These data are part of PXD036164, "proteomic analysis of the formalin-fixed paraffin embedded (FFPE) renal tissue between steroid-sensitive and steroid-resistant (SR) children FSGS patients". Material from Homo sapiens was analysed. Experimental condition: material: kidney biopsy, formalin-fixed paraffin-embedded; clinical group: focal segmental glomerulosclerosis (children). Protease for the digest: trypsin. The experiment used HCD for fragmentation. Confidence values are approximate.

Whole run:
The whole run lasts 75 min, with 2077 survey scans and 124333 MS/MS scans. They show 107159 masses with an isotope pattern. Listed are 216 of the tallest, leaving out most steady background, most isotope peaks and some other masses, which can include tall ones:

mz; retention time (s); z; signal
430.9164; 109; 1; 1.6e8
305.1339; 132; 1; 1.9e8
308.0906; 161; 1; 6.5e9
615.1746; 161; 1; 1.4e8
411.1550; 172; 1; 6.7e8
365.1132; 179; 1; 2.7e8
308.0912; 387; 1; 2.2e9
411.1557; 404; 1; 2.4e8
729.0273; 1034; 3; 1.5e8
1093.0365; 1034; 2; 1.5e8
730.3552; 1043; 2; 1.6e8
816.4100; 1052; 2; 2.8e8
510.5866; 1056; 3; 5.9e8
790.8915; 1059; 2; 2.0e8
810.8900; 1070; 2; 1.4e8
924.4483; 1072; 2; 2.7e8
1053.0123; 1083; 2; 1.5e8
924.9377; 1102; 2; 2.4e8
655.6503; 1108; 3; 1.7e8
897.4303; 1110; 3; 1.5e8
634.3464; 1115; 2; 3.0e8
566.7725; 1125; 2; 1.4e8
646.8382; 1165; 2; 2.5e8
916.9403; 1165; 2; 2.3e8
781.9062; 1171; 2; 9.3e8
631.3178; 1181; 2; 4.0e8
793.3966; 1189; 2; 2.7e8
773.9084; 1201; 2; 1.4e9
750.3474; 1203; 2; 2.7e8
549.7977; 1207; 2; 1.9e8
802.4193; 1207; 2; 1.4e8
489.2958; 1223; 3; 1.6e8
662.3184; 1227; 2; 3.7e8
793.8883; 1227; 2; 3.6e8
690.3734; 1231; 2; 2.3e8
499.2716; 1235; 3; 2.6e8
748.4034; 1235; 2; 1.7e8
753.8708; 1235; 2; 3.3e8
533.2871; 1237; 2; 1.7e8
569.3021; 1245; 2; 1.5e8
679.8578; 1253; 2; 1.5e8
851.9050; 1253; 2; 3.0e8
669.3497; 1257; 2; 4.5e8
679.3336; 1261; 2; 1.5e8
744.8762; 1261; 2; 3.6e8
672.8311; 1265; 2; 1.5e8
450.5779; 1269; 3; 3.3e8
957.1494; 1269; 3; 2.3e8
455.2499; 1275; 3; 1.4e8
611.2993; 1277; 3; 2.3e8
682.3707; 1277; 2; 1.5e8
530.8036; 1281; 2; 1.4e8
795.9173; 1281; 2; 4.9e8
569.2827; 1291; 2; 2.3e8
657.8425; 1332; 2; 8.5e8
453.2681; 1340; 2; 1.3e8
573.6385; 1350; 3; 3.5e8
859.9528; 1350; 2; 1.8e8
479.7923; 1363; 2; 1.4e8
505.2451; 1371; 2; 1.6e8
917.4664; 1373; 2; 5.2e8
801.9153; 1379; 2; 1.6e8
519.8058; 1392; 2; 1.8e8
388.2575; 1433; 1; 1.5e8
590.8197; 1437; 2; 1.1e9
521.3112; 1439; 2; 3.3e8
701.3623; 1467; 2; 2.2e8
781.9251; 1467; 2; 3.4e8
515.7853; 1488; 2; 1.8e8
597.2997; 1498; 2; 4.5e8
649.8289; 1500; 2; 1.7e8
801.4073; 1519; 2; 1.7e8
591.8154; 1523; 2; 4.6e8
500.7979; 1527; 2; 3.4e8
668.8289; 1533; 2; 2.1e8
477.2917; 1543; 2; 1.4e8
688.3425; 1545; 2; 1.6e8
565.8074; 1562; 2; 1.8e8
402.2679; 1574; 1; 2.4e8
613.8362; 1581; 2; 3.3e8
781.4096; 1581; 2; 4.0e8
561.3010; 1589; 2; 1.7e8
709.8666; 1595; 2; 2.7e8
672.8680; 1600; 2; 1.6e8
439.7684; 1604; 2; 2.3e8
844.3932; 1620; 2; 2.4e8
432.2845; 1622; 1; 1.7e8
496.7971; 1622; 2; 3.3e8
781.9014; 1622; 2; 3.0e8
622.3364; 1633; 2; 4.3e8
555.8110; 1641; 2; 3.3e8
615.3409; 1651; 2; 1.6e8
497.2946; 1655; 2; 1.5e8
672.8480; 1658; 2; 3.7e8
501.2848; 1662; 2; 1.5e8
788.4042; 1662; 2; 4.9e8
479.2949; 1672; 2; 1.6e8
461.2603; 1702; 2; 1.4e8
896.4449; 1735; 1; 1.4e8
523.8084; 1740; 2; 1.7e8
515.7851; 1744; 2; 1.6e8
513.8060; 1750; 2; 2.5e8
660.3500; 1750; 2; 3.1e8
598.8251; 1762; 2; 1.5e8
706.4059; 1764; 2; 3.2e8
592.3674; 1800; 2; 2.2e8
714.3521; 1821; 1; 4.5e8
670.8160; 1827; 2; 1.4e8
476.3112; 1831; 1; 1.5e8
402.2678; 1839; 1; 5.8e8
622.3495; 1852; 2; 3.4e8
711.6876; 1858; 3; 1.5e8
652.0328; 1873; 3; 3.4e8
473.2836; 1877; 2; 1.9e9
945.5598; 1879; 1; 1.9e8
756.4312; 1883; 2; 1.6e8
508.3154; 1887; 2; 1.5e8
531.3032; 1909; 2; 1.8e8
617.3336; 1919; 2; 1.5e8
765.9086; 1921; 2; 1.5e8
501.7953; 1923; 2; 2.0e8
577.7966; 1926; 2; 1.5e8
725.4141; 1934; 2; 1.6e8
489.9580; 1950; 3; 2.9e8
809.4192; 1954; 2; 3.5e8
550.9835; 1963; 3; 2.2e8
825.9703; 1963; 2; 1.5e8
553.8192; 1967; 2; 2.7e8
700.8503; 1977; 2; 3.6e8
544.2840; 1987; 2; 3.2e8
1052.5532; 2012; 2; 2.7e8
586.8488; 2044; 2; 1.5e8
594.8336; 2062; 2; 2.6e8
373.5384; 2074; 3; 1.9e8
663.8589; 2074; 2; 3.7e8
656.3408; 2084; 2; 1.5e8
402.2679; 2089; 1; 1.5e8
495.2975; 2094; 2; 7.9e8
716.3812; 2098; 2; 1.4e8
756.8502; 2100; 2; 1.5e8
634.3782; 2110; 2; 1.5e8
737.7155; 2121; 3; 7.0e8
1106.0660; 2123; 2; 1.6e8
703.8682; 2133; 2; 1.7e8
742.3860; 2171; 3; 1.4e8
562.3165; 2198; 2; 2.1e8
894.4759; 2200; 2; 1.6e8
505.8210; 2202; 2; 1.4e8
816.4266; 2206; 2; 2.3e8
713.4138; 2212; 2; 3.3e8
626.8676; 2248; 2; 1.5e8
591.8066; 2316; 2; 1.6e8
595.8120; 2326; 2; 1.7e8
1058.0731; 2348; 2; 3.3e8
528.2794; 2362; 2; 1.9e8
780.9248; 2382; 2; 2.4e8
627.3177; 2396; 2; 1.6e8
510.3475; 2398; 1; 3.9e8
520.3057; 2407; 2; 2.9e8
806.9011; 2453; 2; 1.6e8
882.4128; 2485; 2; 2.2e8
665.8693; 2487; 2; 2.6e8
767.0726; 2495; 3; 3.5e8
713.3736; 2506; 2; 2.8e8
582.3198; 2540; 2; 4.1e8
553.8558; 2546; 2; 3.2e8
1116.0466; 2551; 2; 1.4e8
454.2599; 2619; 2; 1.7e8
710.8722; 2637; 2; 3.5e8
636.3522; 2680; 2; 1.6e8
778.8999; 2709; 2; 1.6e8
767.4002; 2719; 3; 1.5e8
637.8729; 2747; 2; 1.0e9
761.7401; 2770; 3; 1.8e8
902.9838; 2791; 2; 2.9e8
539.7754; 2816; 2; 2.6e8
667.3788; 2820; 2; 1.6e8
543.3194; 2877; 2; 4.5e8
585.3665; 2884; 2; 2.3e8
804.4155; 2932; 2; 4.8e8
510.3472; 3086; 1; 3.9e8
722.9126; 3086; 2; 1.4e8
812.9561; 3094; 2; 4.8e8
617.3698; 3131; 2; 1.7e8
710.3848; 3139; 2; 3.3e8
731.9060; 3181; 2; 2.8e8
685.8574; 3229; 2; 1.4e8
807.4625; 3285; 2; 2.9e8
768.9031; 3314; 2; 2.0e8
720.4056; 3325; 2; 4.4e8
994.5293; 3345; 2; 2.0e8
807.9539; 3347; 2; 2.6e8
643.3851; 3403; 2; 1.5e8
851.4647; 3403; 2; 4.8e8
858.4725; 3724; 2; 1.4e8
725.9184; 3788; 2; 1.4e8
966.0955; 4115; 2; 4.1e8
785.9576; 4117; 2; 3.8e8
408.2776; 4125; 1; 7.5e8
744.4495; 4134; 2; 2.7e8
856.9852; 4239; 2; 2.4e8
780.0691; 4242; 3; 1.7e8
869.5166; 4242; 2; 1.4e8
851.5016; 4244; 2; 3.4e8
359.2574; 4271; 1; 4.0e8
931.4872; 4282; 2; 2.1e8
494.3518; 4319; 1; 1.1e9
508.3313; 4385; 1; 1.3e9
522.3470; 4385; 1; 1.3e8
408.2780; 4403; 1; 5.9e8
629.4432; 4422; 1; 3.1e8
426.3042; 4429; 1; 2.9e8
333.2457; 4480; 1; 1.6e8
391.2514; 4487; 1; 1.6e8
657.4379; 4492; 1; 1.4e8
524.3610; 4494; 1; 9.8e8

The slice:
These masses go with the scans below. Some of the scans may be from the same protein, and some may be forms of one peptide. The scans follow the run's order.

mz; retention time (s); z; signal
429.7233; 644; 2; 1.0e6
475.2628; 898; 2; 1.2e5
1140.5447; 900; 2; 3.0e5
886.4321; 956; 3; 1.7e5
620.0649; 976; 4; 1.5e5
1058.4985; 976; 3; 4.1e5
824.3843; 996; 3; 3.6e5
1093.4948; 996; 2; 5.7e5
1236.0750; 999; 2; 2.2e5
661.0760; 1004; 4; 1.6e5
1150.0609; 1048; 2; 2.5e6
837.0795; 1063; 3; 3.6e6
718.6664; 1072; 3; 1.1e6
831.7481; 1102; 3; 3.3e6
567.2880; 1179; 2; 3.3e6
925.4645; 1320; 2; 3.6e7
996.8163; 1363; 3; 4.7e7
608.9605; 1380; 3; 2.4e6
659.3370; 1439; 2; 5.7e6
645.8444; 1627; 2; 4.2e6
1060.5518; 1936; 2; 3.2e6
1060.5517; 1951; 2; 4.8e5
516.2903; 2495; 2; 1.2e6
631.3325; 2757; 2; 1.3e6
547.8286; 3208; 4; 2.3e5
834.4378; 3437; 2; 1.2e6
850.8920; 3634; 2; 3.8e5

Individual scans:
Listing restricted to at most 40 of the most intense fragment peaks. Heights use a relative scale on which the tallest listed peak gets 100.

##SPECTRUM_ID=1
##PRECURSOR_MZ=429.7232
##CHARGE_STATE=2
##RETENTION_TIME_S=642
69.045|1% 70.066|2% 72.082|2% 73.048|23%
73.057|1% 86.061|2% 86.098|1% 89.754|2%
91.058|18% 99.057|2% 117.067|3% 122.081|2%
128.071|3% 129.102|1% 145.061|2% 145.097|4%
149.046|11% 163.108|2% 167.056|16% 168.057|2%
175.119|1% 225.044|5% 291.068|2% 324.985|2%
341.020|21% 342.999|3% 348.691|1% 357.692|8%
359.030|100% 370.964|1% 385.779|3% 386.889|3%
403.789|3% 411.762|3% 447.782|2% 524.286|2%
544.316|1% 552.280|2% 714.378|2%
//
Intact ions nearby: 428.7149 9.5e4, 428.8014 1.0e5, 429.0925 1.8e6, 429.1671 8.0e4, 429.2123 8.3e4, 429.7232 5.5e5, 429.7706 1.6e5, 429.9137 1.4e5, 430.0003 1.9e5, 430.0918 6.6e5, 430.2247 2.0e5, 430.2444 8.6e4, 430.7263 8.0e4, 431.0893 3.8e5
Fragment ions: no assignments
Peptide call: unidentified

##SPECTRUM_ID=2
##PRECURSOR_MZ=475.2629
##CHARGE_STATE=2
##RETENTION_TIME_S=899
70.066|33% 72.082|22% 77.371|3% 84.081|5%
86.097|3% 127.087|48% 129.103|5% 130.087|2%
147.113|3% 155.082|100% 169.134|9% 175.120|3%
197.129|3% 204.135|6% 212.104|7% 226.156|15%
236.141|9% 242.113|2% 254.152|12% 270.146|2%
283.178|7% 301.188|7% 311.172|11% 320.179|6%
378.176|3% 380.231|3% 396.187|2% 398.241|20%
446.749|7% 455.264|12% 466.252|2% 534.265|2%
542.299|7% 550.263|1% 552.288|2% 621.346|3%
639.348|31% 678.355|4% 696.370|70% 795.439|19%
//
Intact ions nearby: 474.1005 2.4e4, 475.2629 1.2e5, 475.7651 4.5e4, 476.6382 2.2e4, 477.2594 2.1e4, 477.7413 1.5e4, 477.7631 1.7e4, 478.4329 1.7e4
Fragment ions: y(1)+ 147.11, y(2)+ 204.14, y(3)+ 301.19, y(4)+ 398.24, y(5)+ 455.26, y(6)+ 542.30, y(7)+ 639.35, y(7)++ 320.18, y(8)+ 696.37, y(9)+ 795.44, y(10)++ 446.75, b(2)+ 155.08, b(3)+ 254.15, b(4)+ 311.17, y(1)-H2O+ 129.10, y(1)-NH3+ 130.09, y(3)-H2O+ 283.18, y(4)-H2O+ 380.23, y(8)-H2O+ 678.36, b(3)-H2O+ 236.14, b(7)-H2O+ 534.27, a(2)+ 127.09, a(3)+ 226.16, precursor-H2O++ 466.25, internal-PV-CO 169.13, internal-PV 197.13, internal-GPS 242.11, imm(P) 70.07, imm(V) 72.08, imm(K-NH3) 84.08
Peptide call: GPVGPSGPPGK (confidence 99%)
Protein: Collagen alpha-1(III) chain (COL3A1, P02461)

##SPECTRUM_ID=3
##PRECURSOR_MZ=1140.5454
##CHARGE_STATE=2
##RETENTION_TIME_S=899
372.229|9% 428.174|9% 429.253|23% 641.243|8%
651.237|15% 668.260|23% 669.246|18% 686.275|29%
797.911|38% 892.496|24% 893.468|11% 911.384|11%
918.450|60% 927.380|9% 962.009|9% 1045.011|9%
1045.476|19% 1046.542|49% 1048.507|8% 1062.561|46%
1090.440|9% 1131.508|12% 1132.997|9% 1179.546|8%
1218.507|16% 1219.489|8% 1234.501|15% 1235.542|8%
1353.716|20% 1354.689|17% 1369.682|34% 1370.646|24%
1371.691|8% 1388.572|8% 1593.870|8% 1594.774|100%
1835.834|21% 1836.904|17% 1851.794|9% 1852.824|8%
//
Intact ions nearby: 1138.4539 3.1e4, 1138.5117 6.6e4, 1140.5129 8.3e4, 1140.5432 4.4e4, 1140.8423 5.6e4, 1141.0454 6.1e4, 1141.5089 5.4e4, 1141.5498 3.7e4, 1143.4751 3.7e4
Fragment ions: y(4)+ 372.23, y(5)+ 429.25, y(10)+ 892.50, y(12)+ 1062.56, y(15)+ 1369.68, y(18)+ 1594.77, y(18)++ 797.91, y(21)++ 918.45, b(8)+ 686.28, b(11)+ 911.38, b(14)+ 1218.51, b(16)+ 1388.57, b(21)+ 1851.79, b(8)-H2O+ 668.26, b(8)-NH3+ 669.25
Peptide call: GENGSP[Oxidation]GAPGAP[Oxidation]GHP[Oxidation]GPP[Oxidation]GPVGPAGK (confidence 35%) or anything else (confidence 65%)
Protein: Collagen alpha-1(III) chain (COL3A1, P02461), if the peptide is right

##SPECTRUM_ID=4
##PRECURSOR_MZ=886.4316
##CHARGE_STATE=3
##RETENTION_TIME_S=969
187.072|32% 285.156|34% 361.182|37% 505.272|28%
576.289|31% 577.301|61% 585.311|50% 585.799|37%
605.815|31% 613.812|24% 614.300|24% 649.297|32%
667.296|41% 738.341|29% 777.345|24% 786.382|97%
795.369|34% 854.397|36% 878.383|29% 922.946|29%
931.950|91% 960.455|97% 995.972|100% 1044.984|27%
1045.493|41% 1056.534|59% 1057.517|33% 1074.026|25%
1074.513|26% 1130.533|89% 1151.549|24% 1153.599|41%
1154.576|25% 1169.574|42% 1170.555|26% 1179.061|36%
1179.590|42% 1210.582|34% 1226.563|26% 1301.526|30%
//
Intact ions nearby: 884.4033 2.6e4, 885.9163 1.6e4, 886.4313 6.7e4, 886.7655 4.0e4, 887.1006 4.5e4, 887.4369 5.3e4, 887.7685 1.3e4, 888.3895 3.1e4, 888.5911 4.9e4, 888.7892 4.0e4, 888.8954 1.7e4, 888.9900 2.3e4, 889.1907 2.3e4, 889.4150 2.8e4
Fragment ions: y(3)+ 361.18, y(10)+ 1056.53, y(11)+ 1153.60, y(11)++ 577.30, y(12)++ 605.82, y(20)++ 931.95, y(21)++ 960.46, y(22)++ 995.97, y(24)++ 1074.03, y(25)++ 1130.53, y(26)++ 1179.06, b(2)+ 187.07, b(8)+ 667.30, b(9)+ 738.34, b(10)+ 795.37, y(20)-H2O++ 922.95, y(26)-NH3++ 1170.56, b(8)-H2O+ 649.30, b(10)-H2O+ 777.35, internal-QGV 285.16
Peptide call: GEGGPP[Oxidation]GVAGP[Oxidation]P[Oxidation]GGSGPAGPP[Oxidation]GP[Oxidation]QGVKGER (confidence 15%) or GEGGPP[Oxidation]GVAGPP[Oxidation]GGSGP[Oxidation]AGPP[Oxidation]GP[Oxidation]QGVKGER (confidence 15%) or anything else (confidence 70%)
Protein: Collagen alpha-1(III) chain (COL3A1, P02461), if the peptide is right

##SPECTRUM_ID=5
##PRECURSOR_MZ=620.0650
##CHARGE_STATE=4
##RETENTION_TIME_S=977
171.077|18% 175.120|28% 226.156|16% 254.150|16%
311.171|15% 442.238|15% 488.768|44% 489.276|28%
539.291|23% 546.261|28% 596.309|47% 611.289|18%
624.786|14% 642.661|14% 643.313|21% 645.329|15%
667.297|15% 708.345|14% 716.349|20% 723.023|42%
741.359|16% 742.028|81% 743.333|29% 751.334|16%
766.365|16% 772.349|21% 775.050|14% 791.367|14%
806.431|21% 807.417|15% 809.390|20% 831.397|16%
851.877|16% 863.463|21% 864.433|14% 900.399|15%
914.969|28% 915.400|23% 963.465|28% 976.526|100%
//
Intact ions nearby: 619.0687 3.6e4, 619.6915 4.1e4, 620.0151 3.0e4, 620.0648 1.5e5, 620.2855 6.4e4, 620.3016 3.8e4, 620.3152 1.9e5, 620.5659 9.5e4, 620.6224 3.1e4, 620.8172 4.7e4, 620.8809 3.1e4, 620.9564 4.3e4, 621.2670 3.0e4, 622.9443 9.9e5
Fragment ions: y(1)+ 175.12, y(4)+ 442.24, y(5)+ 539.29, y(6)+ 596.31, y(9)+ 863.46, y(10)+ 976.53, y(10)++ 488.77, y(15)++ 708.35, y(20)++ 963.47, y(20)+++ 642.66, y(23)+++ 723.02, y(24)+++ 742.03, y(25)+++ 775.05, y(26)+++ 807.42, b(3)+ 254.15, b(4)+ 311.17, a(3)+ 226.16, internal-P[Oxidation]G 171.08
Peptide call: GPVGPSGPP[Oxidation]GKDGTSGHP[Oxidation]GPIGPP[Oxidation]GPR (confidence 30%) or anything else (confidence 70%)
Protein: Collagen alpha-1(III) chain (COL3A1, P02461), if the peptide is right

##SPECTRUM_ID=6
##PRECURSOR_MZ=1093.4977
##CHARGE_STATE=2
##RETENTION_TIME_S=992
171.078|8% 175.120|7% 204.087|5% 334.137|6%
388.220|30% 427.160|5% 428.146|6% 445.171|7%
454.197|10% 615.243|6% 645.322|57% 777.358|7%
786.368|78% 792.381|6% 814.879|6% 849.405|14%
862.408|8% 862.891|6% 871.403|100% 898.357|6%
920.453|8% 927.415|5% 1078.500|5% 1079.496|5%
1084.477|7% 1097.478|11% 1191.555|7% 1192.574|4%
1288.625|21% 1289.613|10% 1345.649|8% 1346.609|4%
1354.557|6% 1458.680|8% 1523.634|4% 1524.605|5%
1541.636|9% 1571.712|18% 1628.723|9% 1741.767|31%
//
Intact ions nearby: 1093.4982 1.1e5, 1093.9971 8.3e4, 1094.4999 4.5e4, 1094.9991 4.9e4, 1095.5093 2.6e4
Fragment ions: y(4)+ 388.22, y(7)+ 645.32, y(8)+ 792.38, y(9)+ 849.41, y(10)+ 920.45, y(12)+ 1078.50, y(13)+ 1191.56, y(14)+ 1288.63, y(15)+ 1345.65, y(16)+ 1458.68, y(17)+ 1571.71, y(17)++ 786.37, y(18)+ 1628.72, y(18)++ 814.88, y(19)++ 871.40, b(5)+ 445.17, b(7)+ 615.24, b(10)+ 898.36, b(17)+ 1541.64, y(17)-H2O++ 777.36, y(19)-H2O++ 862.41, y(19)-NH3++ 862.89, b(5)-H2O+ 427.16, b(5)-NH3+ 428.15, b(17)-H2O+ 1523.63, b(17)-NH3+ 1524.61, precursor-H2O++ 1084.48, internal-P[Oxidation]G 171.08, y(12)+ iso1 1079.50
Peptide call: GSDGQP[Oxidation]GP[Oxidation]P[Oxidation]GPP[Oxidation]GTAGFP[Oxidation]GSP[Oxidation]GAK (confidence 75%) or anything else (confidence 25%)
Protein: Collagen alpha-1(III) chain (COL3A1, P02461), if the peptide is right

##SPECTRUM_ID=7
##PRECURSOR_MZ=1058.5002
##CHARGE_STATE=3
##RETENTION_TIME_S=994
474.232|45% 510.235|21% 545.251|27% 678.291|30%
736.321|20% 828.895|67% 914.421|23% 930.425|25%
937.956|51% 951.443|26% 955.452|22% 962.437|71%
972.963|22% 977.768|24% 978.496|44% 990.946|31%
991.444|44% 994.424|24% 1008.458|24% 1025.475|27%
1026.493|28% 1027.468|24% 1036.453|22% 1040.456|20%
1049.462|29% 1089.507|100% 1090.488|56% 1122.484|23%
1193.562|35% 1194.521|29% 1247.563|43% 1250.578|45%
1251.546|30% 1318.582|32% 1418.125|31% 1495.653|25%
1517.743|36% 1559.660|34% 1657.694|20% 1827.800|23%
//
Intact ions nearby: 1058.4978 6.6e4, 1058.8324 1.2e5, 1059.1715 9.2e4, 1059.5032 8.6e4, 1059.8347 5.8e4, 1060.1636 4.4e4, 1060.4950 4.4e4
Fragment ions: y(4)+ 474.23, y(6)+ 678.29, y(10)+ 1089.51, y(10)++ 545.25, y(12)+ 1247.56, y(13)+ 1318.58, y(17)++ 828.90, y(20)++ 962.44, y(21)++ 990.95, y(22)++ 1026.49, y(24)++ 1090.49, b(7)+ 510.24, b(15)+ 1193.56, b(16)+ 1250.58, b(24)-NH3++ 955.45, y(21)++ iso1 991.44
Peptide call: GGAGPP[Oxidation]GP[Oxidation]EGGKGAAGPP[Oxidation]GPP[Oxidation]GAAGTP[Oxidation]GLQGM[Oxidation]P[Oxidation]GER (confidence 25%) or GGAGP[Oxidation]P[Oxidation]GPEGGKGAAGPP[Oxidation]GPP[Oxidation]GAAGTP[Oxidation]GLQGM[Oxidation]P[Oxidation]GER (confidence 5%) or anything else (confidence 70%)
Protein: Collagen alpha-1(III) chain (COL3A1, P02461), if the peptide is right

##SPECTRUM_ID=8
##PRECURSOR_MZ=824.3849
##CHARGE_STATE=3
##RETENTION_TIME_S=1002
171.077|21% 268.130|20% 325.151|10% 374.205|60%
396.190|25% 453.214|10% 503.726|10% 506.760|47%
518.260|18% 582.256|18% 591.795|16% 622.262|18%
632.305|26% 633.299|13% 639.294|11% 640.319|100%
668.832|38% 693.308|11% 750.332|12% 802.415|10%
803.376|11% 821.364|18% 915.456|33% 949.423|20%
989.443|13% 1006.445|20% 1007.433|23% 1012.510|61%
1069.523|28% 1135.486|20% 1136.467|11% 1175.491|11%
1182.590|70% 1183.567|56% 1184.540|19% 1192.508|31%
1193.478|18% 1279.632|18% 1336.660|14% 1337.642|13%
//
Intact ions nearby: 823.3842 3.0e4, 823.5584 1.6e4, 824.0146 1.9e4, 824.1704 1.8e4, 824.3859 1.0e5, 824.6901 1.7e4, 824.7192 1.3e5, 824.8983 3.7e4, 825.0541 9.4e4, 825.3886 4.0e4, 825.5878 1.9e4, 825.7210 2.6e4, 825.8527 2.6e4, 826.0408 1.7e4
Fragment ions: y(4)+ 374.21, y(6)+ 518.26, y(7)+ 632.31, y(9)+ 802.42, y(10)+ 915.46, y(11)+ 1012.51, y(11)++ 506.76, y(12)+ 1069.52, y(13)+ 1182.59, y(13)++ 591.80, y(14)+ 1279.63, y(14)++ 640.32, y(15)+ 1336.66, y(15)++ 668.83, b(11)+ 1007.43, b(12)+ 1135.49, b(13)+ 1192.51, b(13)-NH3+ 1175.49, b(15)-NH3++ 693.31, internal-P[Oxidation]G 171.08, internal-GPP[Oxidation] 268.13, internal-GPP[Oxidation]G 325.15, internal-QGPP[Oxidation] 396.19, internal-P[Oxidation]GP[Oxidation]QGH[Oxidation] 622.26
Peptide call: GEP[Oxidation]GP[Oxidation]QGH[Oxidation]AGAQGPP[Oxidation]GPP[Oxidation]GINGSP[Oxidation]GGK (confidence 40%) or anything else (confidence 60%)
Protein: Collagen alpha-1(III) chain (COL3A1, P02461), if the peptide is right

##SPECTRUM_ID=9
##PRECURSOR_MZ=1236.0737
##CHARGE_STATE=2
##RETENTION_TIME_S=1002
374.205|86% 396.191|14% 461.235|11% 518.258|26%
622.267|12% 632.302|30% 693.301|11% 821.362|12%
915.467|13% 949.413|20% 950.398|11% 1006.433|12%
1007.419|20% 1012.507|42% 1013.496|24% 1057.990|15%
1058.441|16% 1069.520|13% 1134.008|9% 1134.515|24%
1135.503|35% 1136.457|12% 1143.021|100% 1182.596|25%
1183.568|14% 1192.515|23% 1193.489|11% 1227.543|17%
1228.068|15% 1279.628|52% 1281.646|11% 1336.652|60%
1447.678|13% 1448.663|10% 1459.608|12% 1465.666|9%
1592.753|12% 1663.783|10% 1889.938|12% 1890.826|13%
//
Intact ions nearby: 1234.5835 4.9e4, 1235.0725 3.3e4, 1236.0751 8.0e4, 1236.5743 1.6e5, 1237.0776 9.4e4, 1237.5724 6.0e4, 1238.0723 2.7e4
Fragment ions: y(4)+ 374.21, y(5)+ 461.24, y(6)+ 518.26, y(7)+ 632.30, y(10)+ 915.47, y(11)+ 1012.51, y(12)+ 1069.52, y(13)+ 1182.60, y(14)+ 1279.63, y(15)+ 1336.65, y(18)+ 1592.75, y(19)+ 1663.78, y(23)++ 1057.99, y(25)++ 1143.02, b(11)+ 1007.42, b(13)+ 1192.52, b(16)+ 1459.61, b(25)++ 1134.52, y(16)-NH3+ 1447.68, y(25)-H2O++ 1134.01, b(15)-NH3++ 693.30, precursor-NH3++ 1227.54, internal-QGPP[Oxidation] 396.19
Peptide call: GEP[Oxidation]GP[Oxidation]QGH[Oxidation]AGAQGPP[Oxidation]GPP[Oxidation]GINGSP[Oxidation]GGK (confidence 40%) or anything else (confidence 60%)
Protein: Collagen alpha-1(III) chain (COL3A1, P02461), if the peptide is right

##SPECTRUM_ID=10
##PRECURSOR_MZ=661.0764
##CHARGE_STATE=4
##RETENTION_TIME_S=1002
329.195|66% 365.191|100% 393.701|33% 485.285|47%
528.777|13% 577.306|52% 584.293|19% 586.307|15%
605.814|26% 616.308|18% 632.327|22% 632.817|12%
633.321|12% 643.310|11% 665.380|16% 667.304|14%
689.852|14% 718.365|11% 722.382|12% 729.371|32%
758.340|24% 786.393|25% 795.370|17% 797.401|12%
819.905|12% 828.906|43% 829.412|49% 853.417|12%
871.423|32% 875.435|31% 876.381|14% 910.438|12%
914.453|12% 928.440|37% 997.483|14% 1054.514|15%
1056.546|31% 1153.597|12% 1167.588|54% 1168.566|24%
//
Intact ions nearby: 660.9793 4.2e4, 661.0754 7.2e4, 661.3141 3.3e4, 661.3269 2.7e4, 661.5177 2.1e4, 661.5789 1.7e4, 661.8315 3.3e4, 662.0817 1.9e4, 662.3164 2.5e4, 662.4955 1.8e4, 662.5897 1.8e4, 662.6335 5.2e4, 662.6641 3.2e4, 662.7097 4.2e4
Fragment ions: y(10)+ 1056.55, y(10)++ 528.78, y(11)+ 1153.60, y(11)++ 577.31, y(12)++ 605.81, y(14)++ 689.85, y(15)++ 718.37, y(19)++ 875.44, y(20)+++ 616.31, b(8)+ 667.30, b(10)+ 795.37, y(13)-H2O++ 632.33, y(13)-NH3++ 632.82, y(13)-NH3++ iso1 633.32
Peptide call: GEGGPP[Oxidation]GVAGPP[Oxidation]GGSGPAGPP[Oxidation]GP[Oxidation]QGVKGER (confidence 35%) or anything else (confidence 65%)
Protein: Collagen alpha-1(III) chain (COL3A1, P02461), if the peptide is right

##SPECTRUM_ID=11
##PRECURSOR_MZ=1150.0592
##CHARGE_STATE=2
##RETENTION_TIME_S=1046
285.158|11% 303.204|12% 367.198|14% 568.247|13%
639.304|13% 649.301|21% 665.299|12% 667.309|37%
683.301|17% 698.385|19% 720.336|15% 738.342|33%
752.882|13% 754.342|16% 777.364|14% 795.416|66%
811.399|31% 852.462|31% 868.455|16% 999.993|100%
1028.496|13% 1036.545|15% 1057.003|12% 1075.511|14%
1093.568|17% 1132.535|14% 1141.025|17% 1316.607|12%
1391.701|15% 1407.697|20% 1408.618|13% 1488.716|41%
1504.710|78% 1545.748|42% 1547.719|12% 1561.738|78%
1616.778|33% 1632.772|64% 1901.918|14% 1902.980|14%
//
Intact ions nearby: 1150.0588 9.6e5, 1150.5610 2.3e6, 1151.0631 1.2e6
Fragment ions: y(3)+ 303.20, y(7)+ 698.39, y(9)+ 868.46, y(11)+ 1036.55, y(12)+ 1093.57, y(16)+ 1407.70, y(17)+ 1504.71, y(17)++ 752.88, y(18)+ 1561.74, y(19)+ 1632.77, y(22)+ 1901.92, y(23)++ 999.99, y(24)++ 1028.50, y(25)++ 1057.00, b(7)+ 568.25, b(8)+ 667.31, b(9)+ 738.34, y(15)-NH3++ 639.30, b(8)-H2O+ 649.30, b(9)-H2O+ 720.34, b(10)-H2O+ 777.36, precursor-H2O++ 1141.03, internal-QGV 285.16, internal-PP[Oxidation]GV 367.20
Peptide call: GEGGPP[Oxidation]GVAGPP[Oxidation]GGSGPAGP[Oxidation]P[Oxidation]GPQGVK (confidence 35%) or GEGGPP[Oxidation]GVAGPP[Oxidation]GGSGP[Oxidation]AGPP[Oxidation]GPQGVK (confidence 25%) or anything else (confidence 40%)
Protein: Collagen alpha-1(III) chain (COL3A1, P02461), if the peptide is right

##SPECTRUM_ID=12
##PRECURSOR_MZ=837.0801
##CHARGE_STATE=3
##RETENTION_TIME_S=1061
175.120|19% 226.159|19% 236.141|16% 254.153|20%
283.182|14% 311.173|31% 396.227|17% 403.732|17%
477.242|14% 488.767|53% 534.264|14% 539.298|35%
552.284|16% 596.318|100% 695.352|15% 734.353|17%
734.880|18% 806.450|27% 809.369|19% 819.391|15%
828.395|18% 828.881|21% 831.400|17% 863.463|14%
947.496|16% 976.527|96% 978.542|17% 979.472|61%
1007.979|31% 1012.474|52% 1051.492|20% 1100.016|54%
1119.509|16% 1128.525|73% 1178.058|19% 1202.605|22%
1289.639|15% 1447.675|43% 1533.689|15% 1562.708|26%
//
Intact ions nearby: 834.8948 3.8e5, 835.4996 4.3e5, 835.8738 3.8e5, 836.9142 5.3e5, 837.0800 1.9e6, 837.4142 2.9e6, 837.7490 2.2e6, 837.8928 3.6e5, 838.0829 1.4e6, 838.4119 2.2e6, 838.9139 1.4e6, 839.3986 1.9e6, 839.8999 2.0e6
Fragment ions: no assignments
Peptide call: unknown

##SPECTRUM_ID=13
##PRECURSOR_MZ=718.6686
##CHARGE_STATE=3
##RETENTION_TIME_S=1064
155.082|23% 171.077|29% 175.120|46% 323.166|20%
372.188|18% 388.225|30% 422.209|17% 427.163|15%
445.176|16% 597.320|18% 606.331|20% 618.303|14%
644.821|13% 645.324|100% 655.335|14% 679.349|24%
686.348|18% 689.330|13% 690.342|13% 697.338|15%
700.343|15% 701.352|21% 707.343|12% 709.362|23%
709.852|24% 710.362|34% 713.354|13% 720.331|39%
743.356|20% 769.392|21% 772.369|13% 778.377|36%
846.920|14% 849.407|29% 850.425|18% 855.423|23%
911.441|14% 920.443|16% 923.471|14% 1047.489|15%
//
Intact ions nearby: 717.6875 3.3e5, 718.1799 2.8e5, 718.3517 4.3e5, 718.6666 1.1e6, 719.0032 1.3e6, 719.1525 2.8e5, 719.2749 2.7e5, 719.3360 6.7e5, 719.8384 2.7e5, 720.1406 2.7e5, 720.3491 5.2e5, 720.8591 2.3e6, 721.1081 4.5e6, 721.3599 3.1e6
Fragment ions: y(4)+ 388.23, y(7)+ 645.32, y(7)++ 323.17, y(9)+ 849.41, y(10)+ 920.44, y(14)++ 644.82, y(17)++ 778.38, y(19)++ 855.42, b(5)+ 445.18, y(19)-NH3++ 846.92, b(5)-H2O+ 427.16, internal-PGPP[Oxidation]G 422.21
Peptide call: GSDGQPGPP[Oxidation]GPP[Oxidation]GTAGFP[Oxidation]GSP[Oxidation]GAK (confidence 30%) or anything else (confidence 70%)
Protein: Collagen alpha-1(III) chain (COL3A1, P02461), if the peptide is right

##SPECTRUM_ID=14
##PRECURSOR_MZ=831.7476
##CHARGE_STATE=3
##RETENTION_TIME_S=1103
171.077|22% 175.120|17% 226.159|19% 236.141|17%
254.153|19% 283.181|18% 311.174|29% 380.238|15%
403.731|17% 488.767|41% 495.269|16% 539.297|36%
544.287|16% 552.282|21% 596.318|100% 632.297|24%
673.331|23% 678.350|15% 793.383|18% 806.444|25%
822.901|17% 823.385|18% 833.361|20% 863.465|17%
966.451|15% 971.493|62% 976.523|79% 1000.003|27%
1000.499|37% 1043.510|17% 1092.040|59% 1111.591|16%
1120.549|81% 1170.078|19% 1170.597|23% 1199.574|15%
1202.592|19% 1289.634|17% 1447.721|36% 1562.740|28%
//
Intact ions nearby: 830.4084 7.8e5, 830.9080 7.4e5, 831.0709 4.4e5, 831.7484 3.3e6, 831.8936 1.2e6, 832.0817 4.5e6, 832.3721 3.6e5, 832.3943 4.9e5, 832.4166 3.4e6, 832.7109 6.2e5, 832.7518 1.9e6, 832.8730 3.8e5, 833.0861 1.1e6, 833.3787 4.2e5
Fragment ions: no assignments
Peptide call: not identified

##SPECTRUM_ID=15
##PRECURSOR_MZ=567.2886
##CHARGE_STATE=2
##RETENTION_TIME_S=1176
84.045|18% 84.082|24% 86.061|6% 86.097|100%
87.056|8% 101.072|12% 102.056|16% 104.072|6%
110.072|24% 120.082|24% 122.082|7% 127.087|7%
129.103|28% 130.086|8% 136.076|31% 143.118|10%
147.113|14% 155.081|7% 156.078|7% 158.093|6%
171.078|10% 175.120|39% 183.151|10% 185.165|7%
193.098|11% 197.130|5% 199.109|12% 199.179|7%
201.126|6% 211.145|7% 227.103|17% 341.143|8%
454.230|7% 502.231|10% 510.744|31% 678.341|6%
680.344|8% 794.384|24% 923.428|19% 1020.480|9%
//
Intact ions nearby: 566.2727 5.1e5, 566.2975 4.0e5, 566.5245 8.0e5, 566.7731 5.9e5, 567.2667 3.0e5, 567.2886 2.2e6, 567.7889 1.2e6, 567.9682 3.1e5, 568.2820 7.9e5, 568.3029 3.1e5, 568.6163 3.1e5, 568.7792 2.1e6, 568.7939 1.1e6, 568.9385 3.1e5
Fragment ions: y(1)+ 175.12, y(5)+ 680.34, y(6)+ 794.38, y(7)+ 923.43, y(8)+ 1020.48, y(8)++ 510.74, b(2)+ 211.15, b(4)+ 454.23, y(1)-NH3+ 158.09, y(8)-NH3++ 502.23, a(2)+ 183.15, internal-PE-CO 199.11, internal-PE 227.10, imm(E-H2O) 84.05, imm(L/I) 86.10, imm(N) 87.06, imm(E) 102.06, imm(Y) 136.08
Peptide call: LPENLYNDR (confidence 99%)
Protein: Cytochrome b-c1 complex subunit 7 (UQCRB, P14927)

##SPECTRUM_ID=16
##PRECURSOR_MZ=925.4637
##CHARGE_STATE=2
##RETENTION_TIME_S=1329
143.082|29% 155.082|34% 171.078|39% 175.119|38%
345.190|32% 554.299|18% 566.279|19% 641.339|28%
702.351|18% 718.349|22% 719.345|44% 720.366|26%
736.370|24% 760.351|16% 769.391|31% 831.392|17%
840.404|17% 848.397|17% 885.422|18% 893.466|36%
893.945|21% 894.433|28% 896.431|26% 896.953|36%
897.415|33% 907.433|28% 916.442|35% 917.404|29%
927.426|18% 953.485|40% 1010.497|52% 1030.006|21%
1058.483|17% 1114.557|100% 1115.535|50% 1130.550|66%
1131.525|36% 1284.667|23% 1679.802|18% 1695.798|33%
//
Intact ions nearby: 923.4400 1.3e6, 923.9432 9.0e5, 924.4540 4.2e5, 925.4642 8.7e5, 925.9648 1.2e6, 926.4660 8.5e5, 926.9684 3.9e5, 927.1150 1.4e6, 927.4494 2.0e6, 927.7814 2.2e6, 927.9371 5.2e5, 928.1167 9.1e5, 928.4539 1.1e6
Fragment ions: y(1)+ 175.12, y(3)+ 345.19, y(8)+ 760.35, y(9)+ 831.39, y(12)+ 1114.56, y(14)+ 1284.67, y(18)+ 1695.80, y(19)++ 896.95, b(2)+ 155.08, b(8)+ 736.37, b(8)-H2O+ 718.35, b(8)-NH3+ 719.35, b(13)-NH3+ 1130.55, precursor-H2O++ 916.44, internal-P[Oxidation]G-CO 143.08, internal-P[Oxidation]G 171.08
Peptide call: GPP[Oxidation]GP[Oxidation]QGLP[Oxidation]GLAGTAGEP[Oxidation]GR (confidence 20%) or GP[Oxidation]P[Oxidation]GPQGLP[Oxidation]GLAGTAGEP[Oxidation]GR (confidence 20%) or anything else (confidence 60%)
Protein: Collagen alpha-1(III) chain (COL3A1, P02461), if the peptide is right

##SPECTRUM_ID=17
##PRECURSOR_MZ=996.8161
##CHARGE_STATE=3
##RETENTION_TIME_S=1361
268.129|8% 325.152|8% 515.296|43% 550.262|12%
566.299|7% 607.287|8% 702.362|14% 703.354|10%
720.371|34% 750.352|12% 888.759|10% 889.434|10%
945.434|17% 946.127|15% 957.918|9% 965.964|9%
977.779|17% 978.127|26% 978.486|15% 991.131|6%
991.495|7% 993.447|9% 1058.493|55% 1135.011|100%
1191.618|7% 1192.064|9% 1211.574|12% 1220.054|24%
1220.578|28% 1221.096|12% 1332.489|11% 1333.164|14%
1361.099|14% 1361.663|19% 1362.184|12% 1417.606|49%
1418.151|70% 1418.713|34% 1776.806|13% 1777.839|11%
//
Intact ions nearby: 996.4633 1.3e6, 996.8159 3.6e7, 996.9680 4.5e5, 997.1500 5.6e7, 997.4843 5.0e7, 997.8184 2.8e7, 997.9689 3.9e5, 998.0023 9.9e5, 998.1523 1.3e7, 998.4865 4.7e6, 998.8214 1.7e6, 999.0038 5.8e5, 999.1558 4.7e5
Fragment ions: y(5)+ 515.30, y(11)+ 1058.49, y(15)++ 750.35, y(20)++ 957.92, y(21)++ 993.45, y(24)++ 1135.01, y(26)++ 1220.05, b(3)+ 268.13, b(4)+ 325.15, b(6)+ 550.26, b(7)+ 607.29, b(8)+ 720.37, b(21)++ 965.96, y(26)-NH3++ 1211.57, b(8)-H2O+ 702.36, b(8)-NH3+ 703.35, precursor-NH3+++ 991.13
Peptide call: GPP[Oxidation]GPQGLP[Oxidation]GLAGTAGEP[Oxidation]GRDGNP[Oxidation]GSDGLP[Oxidation]GR (confidence 35%) or anything else (confidence 65%)
Protein: Collagen alpha-1(III) chain (COL3A1, P02461), if the peptide is right

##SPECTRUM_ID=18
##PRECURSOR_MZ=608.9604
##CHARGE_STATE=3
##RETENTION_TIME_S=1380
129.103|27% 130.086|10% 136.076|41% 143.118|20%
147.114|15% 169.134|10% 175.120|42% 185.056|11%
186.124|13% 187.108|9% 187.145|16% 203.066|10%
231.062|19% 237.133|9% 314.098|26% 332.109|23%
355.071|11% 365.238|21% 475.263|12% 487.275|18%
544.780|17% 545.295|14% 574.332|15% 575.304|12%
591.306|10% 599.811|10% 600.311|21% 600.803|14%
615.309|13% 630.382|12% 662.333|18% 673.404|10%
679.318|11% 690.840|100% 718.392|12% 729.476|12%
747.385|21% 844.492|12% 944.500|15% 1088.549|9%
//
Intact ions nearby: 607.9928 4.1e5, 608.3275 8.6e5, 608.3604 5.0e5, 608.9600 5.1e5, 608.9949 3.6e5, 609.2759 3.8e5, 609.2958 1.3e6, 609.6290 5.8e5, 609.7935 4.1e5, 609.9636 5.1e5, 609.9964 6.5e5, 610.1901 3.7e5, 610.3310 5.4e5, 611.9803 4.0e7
Fragment ions: y(1)+ 175.12, y(5)+ 630.38, y(6)+ 729.48, y(6)++ 365.24, y(7)+ 844.49, y(8)++ 487.28, y(9)+ 1088.55, y(9)++ 544.78, y(11)++ 690.84, y(12)++ 747.39, b(2)+ 231.06, b(3)+ 332.11, y(10)-H2O++ 600.31, b(3)-H2O+ 314.10, a(2)+ 203.07, imm(Y) 136.08
Peptide call: DDTIYEDEDVK[Methyl]EAIR (confidence 65%) or DDTIYEDEDVKE[Methyl]AIR (confidence 20%) or anything else (confidence 15%)
Protein: Cytochrome b-c1 complex subunit 7 (UQCRB, P14927)

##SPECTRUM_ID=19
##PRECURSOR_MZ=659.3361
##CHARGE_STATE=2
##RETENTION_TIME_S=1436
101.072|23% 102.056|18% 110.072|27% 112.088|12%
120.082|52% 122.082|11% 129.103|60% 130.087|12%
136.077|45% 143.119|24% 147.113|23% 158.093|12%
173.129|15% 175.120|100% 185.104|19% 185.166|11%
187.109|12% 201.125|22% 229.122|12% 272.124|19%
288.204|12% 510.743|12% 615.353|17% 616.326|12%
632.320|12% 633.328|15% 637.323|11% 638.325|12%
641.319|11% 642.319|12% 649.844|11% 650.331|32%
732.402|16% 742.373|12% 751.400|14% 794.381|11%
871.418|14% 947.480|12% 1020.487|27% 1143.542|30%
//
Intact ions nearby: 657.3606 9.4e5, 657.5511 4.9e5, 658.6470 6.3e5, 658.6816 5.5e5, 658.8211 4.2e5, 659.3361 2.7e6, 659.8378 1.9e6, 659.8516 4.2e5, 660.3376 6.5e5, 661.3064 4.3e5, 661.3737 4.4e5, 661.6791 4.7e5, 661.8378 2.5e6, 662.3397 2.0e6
Relative to scan 15, this peptide measures about 184.10 Da heavier. Shared peaks include scan 15's y(1)+, y(6)+, y(8)+ and y(8)++. Moved by the same mass: scan 15's b(4)+ to 638.33 (b(5)+ here).
Fragment ions: y(1)+ 175.12, y(6)+ 794.38, y(8)+ 1020.49, y(8)++ 510.74, b(1)+ 185.10, b(5)+ 638.33, b(6)+ 751.40, b(9)+ 1143.54, y(1)-NH3+ 158.09, precursor-H2O++ 650.33, imm(E) 102.06, imm(R-NH3) 112.09, imm(Y) 136.08
Peptide call: [Formyl]-RLPENLYNDR (confidence 80%) or anything else (confidence 20%)
Protein: Cytochrome b-c1 complex subunit 7 (UQCRB, P14927), if the peptide is right

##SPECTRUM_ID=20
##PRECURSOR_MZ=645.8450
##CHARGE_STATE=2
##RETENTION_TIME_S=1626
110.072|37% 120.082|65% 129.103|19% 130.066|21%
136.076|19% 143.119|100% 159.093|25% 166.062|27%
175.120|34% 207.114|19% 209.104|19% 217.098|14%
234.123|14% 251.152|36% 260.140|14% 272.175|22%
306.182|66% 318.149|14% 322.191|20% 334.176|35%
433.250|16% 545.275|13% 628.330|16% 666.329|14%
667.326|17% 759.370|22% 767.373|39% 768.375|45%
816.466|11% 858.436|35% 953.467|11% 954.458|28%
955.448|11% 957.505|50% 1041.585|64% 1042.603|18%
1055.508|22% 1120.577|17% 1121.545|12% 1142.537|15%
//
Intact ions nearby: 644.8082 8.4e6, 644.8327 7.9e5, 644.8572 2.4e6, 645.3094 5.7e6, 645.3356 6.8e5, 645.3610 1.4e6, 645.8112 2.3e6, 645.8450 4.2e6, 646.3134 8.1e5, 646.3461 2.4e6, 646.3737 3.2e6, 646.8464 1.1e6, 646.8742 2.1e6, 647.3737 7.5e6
Fragment ions: y(1)+ 175.12, y(2)+ 272.18, y(5)+ 545.28, y(7)+ 759.37, y(8)+ 858.44, y(9)+ 957.51, y(10)+ 1120.58, b(2)+ 334.18, b(3)+ 433.25, a(1)+ 143.12, a(2)+ 306.18, imm(Y) 136.08
Peptide call: [Carbamidomethyl]-IYVVDVGSEPR (confidence 80%) or anything else (confidence 20%)
Protein: Methanethiol oxidase (SELENBP1, Q13228), if the peptide is right

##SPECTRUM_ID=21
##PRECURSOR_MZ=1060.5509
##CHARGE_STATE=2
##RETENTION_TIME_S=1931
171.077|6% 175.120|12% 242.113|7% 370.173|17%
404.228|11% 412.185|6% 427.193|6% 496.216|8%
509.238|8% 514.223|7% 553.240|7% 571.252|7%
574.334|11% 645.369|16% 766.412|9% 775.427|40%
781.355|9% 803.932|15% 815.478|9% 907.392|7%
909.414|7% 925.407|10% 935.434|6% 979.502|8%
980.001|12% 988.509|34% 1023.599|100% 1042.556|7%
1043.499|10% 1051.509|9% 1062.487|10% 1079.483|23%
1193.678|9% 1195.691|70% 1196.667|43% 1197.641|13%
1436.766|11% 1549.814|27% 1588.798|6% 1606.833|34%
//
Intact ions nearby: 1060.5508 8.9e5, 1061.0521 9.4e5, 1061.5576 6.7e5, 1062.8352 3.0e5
Fragment ions: y(1)+ 175.12, y(4)+ 404.23, y(6)+ 574.33, y(7)+ 645.37, y(9)+ 815.48, y(13)+ 1195.69, y(16)+ 1436.77, y(17)+ 1549.81, y(17)++ 775.43, y(18)+ 1606.83, y(18)++ 803.93, y(22)++ 988.51, b(6)+ 514.22, b(7)+ 571.25, b(11)+ 925.41, y(17)-H2O++ 766.41, y(22)-H2O++ 979.50, y(22)-NH3++ 980.00, b(6)-H2O+ 496.22, b(7)-H2O+ 553.24, b(11)-H2O+ 907.39, internal-P[Oxidation]G 171.08, internal-P[Oxidation]GA 242.11, internal-P[Oxidation]GAQ 370.17, internal-QGP[Oxidation]P[Oxidation] 412.19, internal-P[Oxidation]GAQG 427.19, internal-P[Oxidation]GAP[Oxidation]GP 509.24
Peptide call: GSP[Oxidation]GAQGP[Oxidation]P[Oxidation]GAP[Oxidation]GPLGIAGITGAR (confidence 25%) or GSP[Oxidation]GAQGP[Oxidation]P[Oxidation]GAPGP[Oxidation]LGIAGITGAR (confidence 5%) or anything else (confidence 70%)
Protein: Collagen alpha-1(III) chain (COL3A1, P02461), if the peptide is right

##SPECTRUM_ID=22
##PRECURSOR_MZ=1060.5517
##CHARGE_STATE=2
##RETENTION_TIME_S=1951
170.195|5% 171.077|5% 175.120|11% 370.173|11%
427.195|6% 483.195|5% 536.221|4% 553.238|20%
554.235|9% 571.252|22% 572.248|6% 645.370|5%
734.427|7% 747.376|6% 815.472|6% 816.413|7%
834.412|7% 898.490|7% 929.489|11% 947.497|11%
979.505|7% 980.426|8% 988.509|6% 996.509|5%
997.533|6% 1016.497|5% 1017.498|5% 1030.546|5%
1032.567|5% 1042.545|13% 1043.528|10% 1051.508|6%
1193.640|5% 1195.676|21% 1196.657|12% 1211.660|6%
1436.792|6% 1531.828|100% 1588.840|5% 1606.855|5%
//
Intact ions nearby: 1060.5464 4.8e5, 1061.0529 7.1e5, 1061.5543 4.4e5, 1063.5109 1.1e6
Fragment ions: y(1)+ 175.12, y(7)+ 645.37, y(9)+ 815.47, y(13)+ 1195.68, y(16)+ 1436.79, y(18)+ 1606.86, y(22)++ 988.51, b(7)+ 571.25, y(17)-H2O+ 1531.83, y(18)-H2O+ 1588.84, y(22)-H2O++ 979.51, b(7)-H2O+ 553.24, internal-P[Oxidation]G 171.08, internal-P[Oxidation]GAQ 370.17, internal-P[Oxidation]GAQG 427.20
Peptide call: GSP[Oxidation]GAQGP[Oxidation]P[Oxidation]GAP[Oxidation]GPLGIAGITGAR (confidence 35%) or anything else (confidence 65%)
Protein: Collagen alpha-1(III) chain (COL3A1, P02461), if the peptide is right

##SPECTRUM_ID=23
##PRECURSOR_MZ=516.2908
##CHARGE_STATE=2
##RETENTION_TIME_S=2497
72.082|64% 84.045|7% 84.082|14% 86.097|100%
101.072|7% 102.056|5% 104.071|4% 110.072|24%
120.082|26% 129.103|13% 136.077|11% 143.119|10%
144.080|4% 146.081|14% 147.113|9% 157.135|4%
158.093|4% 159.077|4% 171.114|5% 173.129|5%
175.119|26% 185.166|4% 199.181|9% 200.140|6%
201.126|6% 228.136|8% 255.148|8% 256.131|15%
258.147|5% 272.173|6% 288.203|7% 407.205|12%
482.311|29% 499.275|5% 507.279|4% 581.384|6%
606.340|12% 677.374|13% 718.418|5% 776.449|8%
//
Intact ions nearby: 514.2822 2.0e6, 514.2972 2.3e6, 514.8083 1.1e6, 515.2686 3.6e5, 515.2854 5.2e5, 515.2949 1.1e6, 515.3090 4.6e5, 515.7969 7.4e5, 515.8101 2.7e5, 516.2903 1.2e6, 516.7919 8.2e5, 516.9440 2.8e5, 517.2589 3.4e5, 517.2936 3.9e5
Fragment ions: y(1)+ 175.12, y(5)+ 606.34, y(6)+ 677.37, y(7)+ 776.45, b(2)+ 256.13, y(1)-NH3+ 158.09, a(2)+ 228.14, precursor-H2O++ 507.28, internal-VA-CO 143.12, internal-VA 171.11, imm(V) 72.08, imm(Q-NH3) 84.05, imm(L/I) 86.10, imm(Q) 101.07, imm(F) 120.08
Peptide call: [Formyl]-QVVAGLNFR (confidence 85%) or anything else (confidence 15%)
Protein: Kininogen-1 (KNG1, P01042)

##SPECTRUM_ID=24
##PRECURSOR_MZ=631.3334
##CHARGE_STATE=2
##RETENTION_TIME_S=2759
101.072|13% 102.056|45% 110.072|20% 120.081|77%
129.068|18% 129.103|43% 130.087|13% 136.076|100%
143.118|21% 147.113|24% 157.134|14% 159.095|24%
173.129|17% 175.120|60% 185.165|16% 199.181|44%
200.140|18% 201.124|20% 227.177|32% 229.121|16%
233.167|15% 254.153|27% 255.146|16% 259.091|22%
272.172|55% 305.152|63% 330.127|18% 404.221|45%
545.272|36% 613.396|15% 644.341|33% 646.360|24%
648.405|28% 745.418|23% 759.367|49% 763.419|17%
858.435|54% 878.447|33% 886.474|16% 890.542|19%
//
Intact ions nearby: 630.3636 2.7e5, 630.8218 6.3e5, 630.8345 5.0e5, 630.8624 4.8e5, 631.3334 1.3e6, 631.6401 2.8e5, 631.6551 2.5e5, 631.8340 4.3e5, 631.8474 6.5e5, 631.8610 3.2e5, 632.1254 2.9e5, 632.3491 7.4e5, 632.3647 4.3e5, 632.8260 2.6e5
Fragment ions: y(1)+ 175.12, y(2)+ 272.17, y(5)+ 545.27, y(6)+ 644.34, y(7)+ 759.37, y(8)+ 858.44, b(2)+ 305.15, b(3)+ 404.22, y(2)-NH3+ 255.15, imm(E) 102.06, imm(Y) 136.08
Peptide call: [Formyl]-IYVVDVGSEPR (confidence 90%)
Protein: Methanethiol oxidase (SELENBP1, Q13228)

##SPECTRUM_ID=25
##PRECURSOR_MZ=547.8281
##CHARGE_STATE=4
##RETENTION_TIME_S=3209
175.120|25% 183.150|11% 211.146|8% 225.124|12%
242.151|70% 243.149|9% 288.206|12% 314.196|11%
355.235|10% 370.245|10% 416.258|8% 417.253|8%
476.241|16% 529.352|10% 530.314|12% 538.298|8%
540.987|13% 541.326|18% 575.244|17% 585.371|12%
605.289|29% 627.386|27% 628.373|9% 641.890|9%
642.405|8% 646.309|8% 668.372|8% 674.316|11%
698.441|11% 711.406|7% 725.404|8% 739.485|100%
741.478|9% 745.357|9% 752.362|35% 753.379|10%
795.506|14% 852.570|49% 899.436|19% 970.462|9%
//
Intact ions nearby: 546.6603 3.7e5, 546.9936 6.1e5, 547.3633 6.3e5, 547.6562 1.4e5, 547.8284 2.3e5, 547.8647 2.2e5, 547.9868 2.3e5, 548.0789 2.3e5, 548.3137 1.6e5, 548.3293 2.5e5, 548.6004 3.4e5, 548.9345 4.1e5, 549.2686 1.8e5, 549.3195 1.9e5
Fragment ions: no assignments
Peptide call: no confident match

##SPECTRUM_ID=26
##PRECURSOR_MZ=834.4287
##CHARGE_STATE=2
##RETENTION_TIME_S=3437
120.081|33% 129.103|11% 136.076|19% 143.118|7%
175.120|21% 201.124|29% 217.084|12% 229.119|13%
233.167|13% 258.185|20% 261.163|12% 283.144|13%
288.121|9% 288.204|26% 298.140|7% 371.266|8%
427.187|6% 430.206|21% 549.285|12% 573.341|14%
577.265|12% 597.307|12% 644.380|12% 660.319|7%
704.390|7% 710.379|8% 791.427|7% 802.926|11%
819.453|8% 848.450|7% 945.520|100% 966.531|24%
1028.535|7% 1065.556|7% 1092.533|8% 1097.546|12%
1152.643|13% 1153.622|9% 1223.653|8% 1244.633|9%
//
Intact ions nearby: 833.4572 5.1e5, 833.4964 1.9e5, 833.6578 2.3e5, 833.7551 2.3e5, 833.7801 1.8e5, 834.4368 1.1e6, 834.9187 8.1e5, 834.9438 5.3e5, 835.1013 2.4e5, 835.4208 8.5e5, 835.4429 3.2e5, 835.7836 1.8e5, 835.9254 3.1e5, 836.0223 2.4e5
Fragment ions: y(1)+ 175.12, y(2)+ 288.20, y(5)+ 597.31, y(9)+ 1097.55, y(9)++ 549.29, y(10)+ 1244.63, b(2)+ 261.16, a(2)+ 233.17, imm(F) 120.08, imm(Y) 136.08
Peptide call: FLYFSNWLHGDLR (confidence 99%)
Protein: Methanethiol oxidase (SELENBP1, Q13228)

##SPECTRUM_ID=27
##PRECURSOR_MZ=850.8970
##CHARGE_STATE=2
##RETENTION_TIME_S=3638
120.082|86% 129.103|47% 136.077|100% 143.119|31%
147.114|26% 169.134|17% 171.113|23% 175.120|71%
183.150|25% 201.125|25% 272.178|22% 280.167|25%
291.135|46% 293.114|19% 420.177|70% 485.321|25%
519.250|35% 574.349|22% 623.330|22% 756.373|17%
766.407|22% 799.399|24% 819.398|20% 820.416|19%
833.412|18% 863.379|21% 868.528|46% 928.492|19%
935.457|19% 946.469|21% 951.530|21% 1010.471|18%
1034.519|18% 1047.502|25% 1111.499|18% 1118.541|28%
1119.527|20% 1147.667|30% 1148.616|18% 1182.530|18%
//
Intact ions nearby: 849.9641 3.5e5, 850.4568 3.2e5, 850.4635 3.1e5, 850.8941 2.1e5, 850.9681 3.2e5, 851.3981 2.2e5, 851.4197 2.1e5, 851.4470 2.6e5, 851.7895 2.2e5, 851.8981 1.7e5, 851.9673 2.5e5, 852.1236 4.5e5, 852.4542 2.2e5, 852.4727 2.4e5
Fragment ions: y(1)+ 175.12, y(6)+ 863.38, y(8)+ 1111.50, y(9)+ 1182.53, b(2)+ 291.14, b(3)+ 420.18, b(4)+ 519.25, y(8)-CH4SO+ 1047.50, imm(F) 120.08, imm(Y) 136.08
Peptide call: [Formyl]-VYEVATFYTM[Oxidation]YNR (confidence 85%) or anything else (confidence 15%)
Protein: NADH dehydrogenase [ubiquinone] flavoprotein 2, mitochondrial (NDUFV2, P19404)

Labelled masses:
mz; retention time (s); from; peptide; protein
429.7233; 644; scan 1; not assigned; -
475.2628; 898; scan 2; GPVGPSGPPGK; COL3A1
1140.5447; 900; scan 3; GENGSP[Oxidation]GAPGAP[Oxidation]GHP[Oxidation]GPP[Oxidation]GPVGPAGK (only a guess); COL3A1, if the peptide is right
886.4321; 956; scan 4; GEGGPP[Oxidation]GVAGP[Oxidation]P[Oxidation]GGSGPAGPP[Oxidation]GP[Oxidation]QGVKGER (only a guess); COL3A1, if the peptide is right
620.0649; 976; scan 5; GPVGPSGPP[Oxidation]GKDGTSGHP[Oxidation]GPIGPP[Oxidation]GPR (only a guess); COL3A1, if the peptide is right
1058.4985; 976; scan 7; GGAGPP[Oxidation]GP[Oxidation]EGGKGAAGPP[Oxidation]GPP[Oxidation]GAAGTP[Oxidation]GLQGM[Oxidation]P[Oxidation]GER (only a guess); COL3A1, if the peptide is right
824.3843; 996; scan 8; GEP[Oxidation]GP[Oxidation]QGH[Oxidation]AGAQGPP[Oxidation]GPP[Oxidation]GINGSP[Oxidation]GGK (only a guess); COL3A1, if the peptide is right
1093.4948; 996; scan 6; GSDGQP[Oxidation]GP[Oxidation]P[Oxidation]GPP[Oxidation]GTAGFP[Oxidation]GSP[Oxidation]GAK (uncertain); COL3A1, if the peptide is right
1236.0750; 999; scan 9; GEP[Oxidation]GP[Oxidation]QGH[Oxidation]AGAQGPP[Oxidation]GPP[Oxidation]GINGSP[Oxidation]GGK (only a guess); COL3A1, if the peptide is right
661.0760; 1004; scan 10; GEGGPP[Oxidation]GVAGPP[Oxidation]GGSGPAGPP[Oxidation]GP[Oxidation]QGVKGER (only a guess); COL3A1, if the peptide is right
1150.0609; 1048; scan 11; GEGGPP[Oxidation]GVAGPP[Oxidation]GGSGPAGP[Oxidation]P[Oxidation]GPQGVK (only a guess); COL3A1, if the peptide is right
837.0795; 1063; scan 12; not assigned; -
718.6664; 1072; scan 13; GSDGQPGPP[Oxidation]GPP[Oxidation]GTAGFP[Oxidation]GSP[Oxidation]GAK (only a guess); COL3A1, if the peptide is right
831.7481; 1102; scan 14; not assigned; -
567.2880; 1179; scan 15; LPENLYNDR; UQCRB
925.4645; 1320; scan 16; GPP[Oxidation]GP[Oxidation]QGLP[Oxidation]GLAGTAGEP[Oxidation]GR (only a guess); COL3A1, if the peptide is right
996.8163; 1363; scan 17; GPP[Oxidation]GPQGLP[Oxidation]GLAGTAGEP[Oxidation]GRDGNP[Oxidation]GSDGLP[Oxidation]GR (only a guess); COL3A1, if the peptide is right
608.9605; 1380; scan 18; DDTIYEDEDVK[Methyl]EAIR (site uncertain); UQCRB
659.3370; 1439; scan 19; [Formyl]-RLPENLYNDR (uncertain); UQCRB, if the peptide is right
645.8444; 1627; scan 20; [Carbamidomethyl]-IYVVDVGSEPR (uncertain); SELENBP1, if the peptide is right
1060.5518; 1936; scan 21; GSP[Oxidation]GAQGP[Oxidation]P[Oxidation]GAP[Oxidation]GPLGIAGITGAR (only a guess); COL3A1, if the peptide is right
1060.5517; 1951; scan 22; GSP[Oxidation]GAQGP[Oxidation]P[Oxidation]GAP[Oxidation]GPLGIAGITGAR (only a guess); COL3A1, if the peptide is right
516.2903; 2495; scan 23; [Formyl]-QVVAGLNFR; KNG1
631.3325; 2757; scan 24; [Formyl]-IYVVDVGSEPR; SELENBP1
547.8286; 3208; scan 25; not assigned; -
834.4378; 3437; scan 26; FLYFSNWLHGDLR; SELENBP1
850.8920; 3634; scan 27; [Formyl]-VYEVATFYTM[Oxidation]YNR; NDUFV2

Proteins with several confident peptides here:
- Scans 15 and 18: 2 peptides of Cytochrome b-c1 complex subunit 7 (UQCRB, P14927). These scans cover residues 35-49 and 51-59 of its 111 residues. Scan 19 may belong here too.
- Scans 24 and 26: 2 peptides of Methanethiol oxidase (SELENBP1, Q13228). These scans cover residues 104-114 and 321-333 of its 472 residues. Scan 20 may belong here too.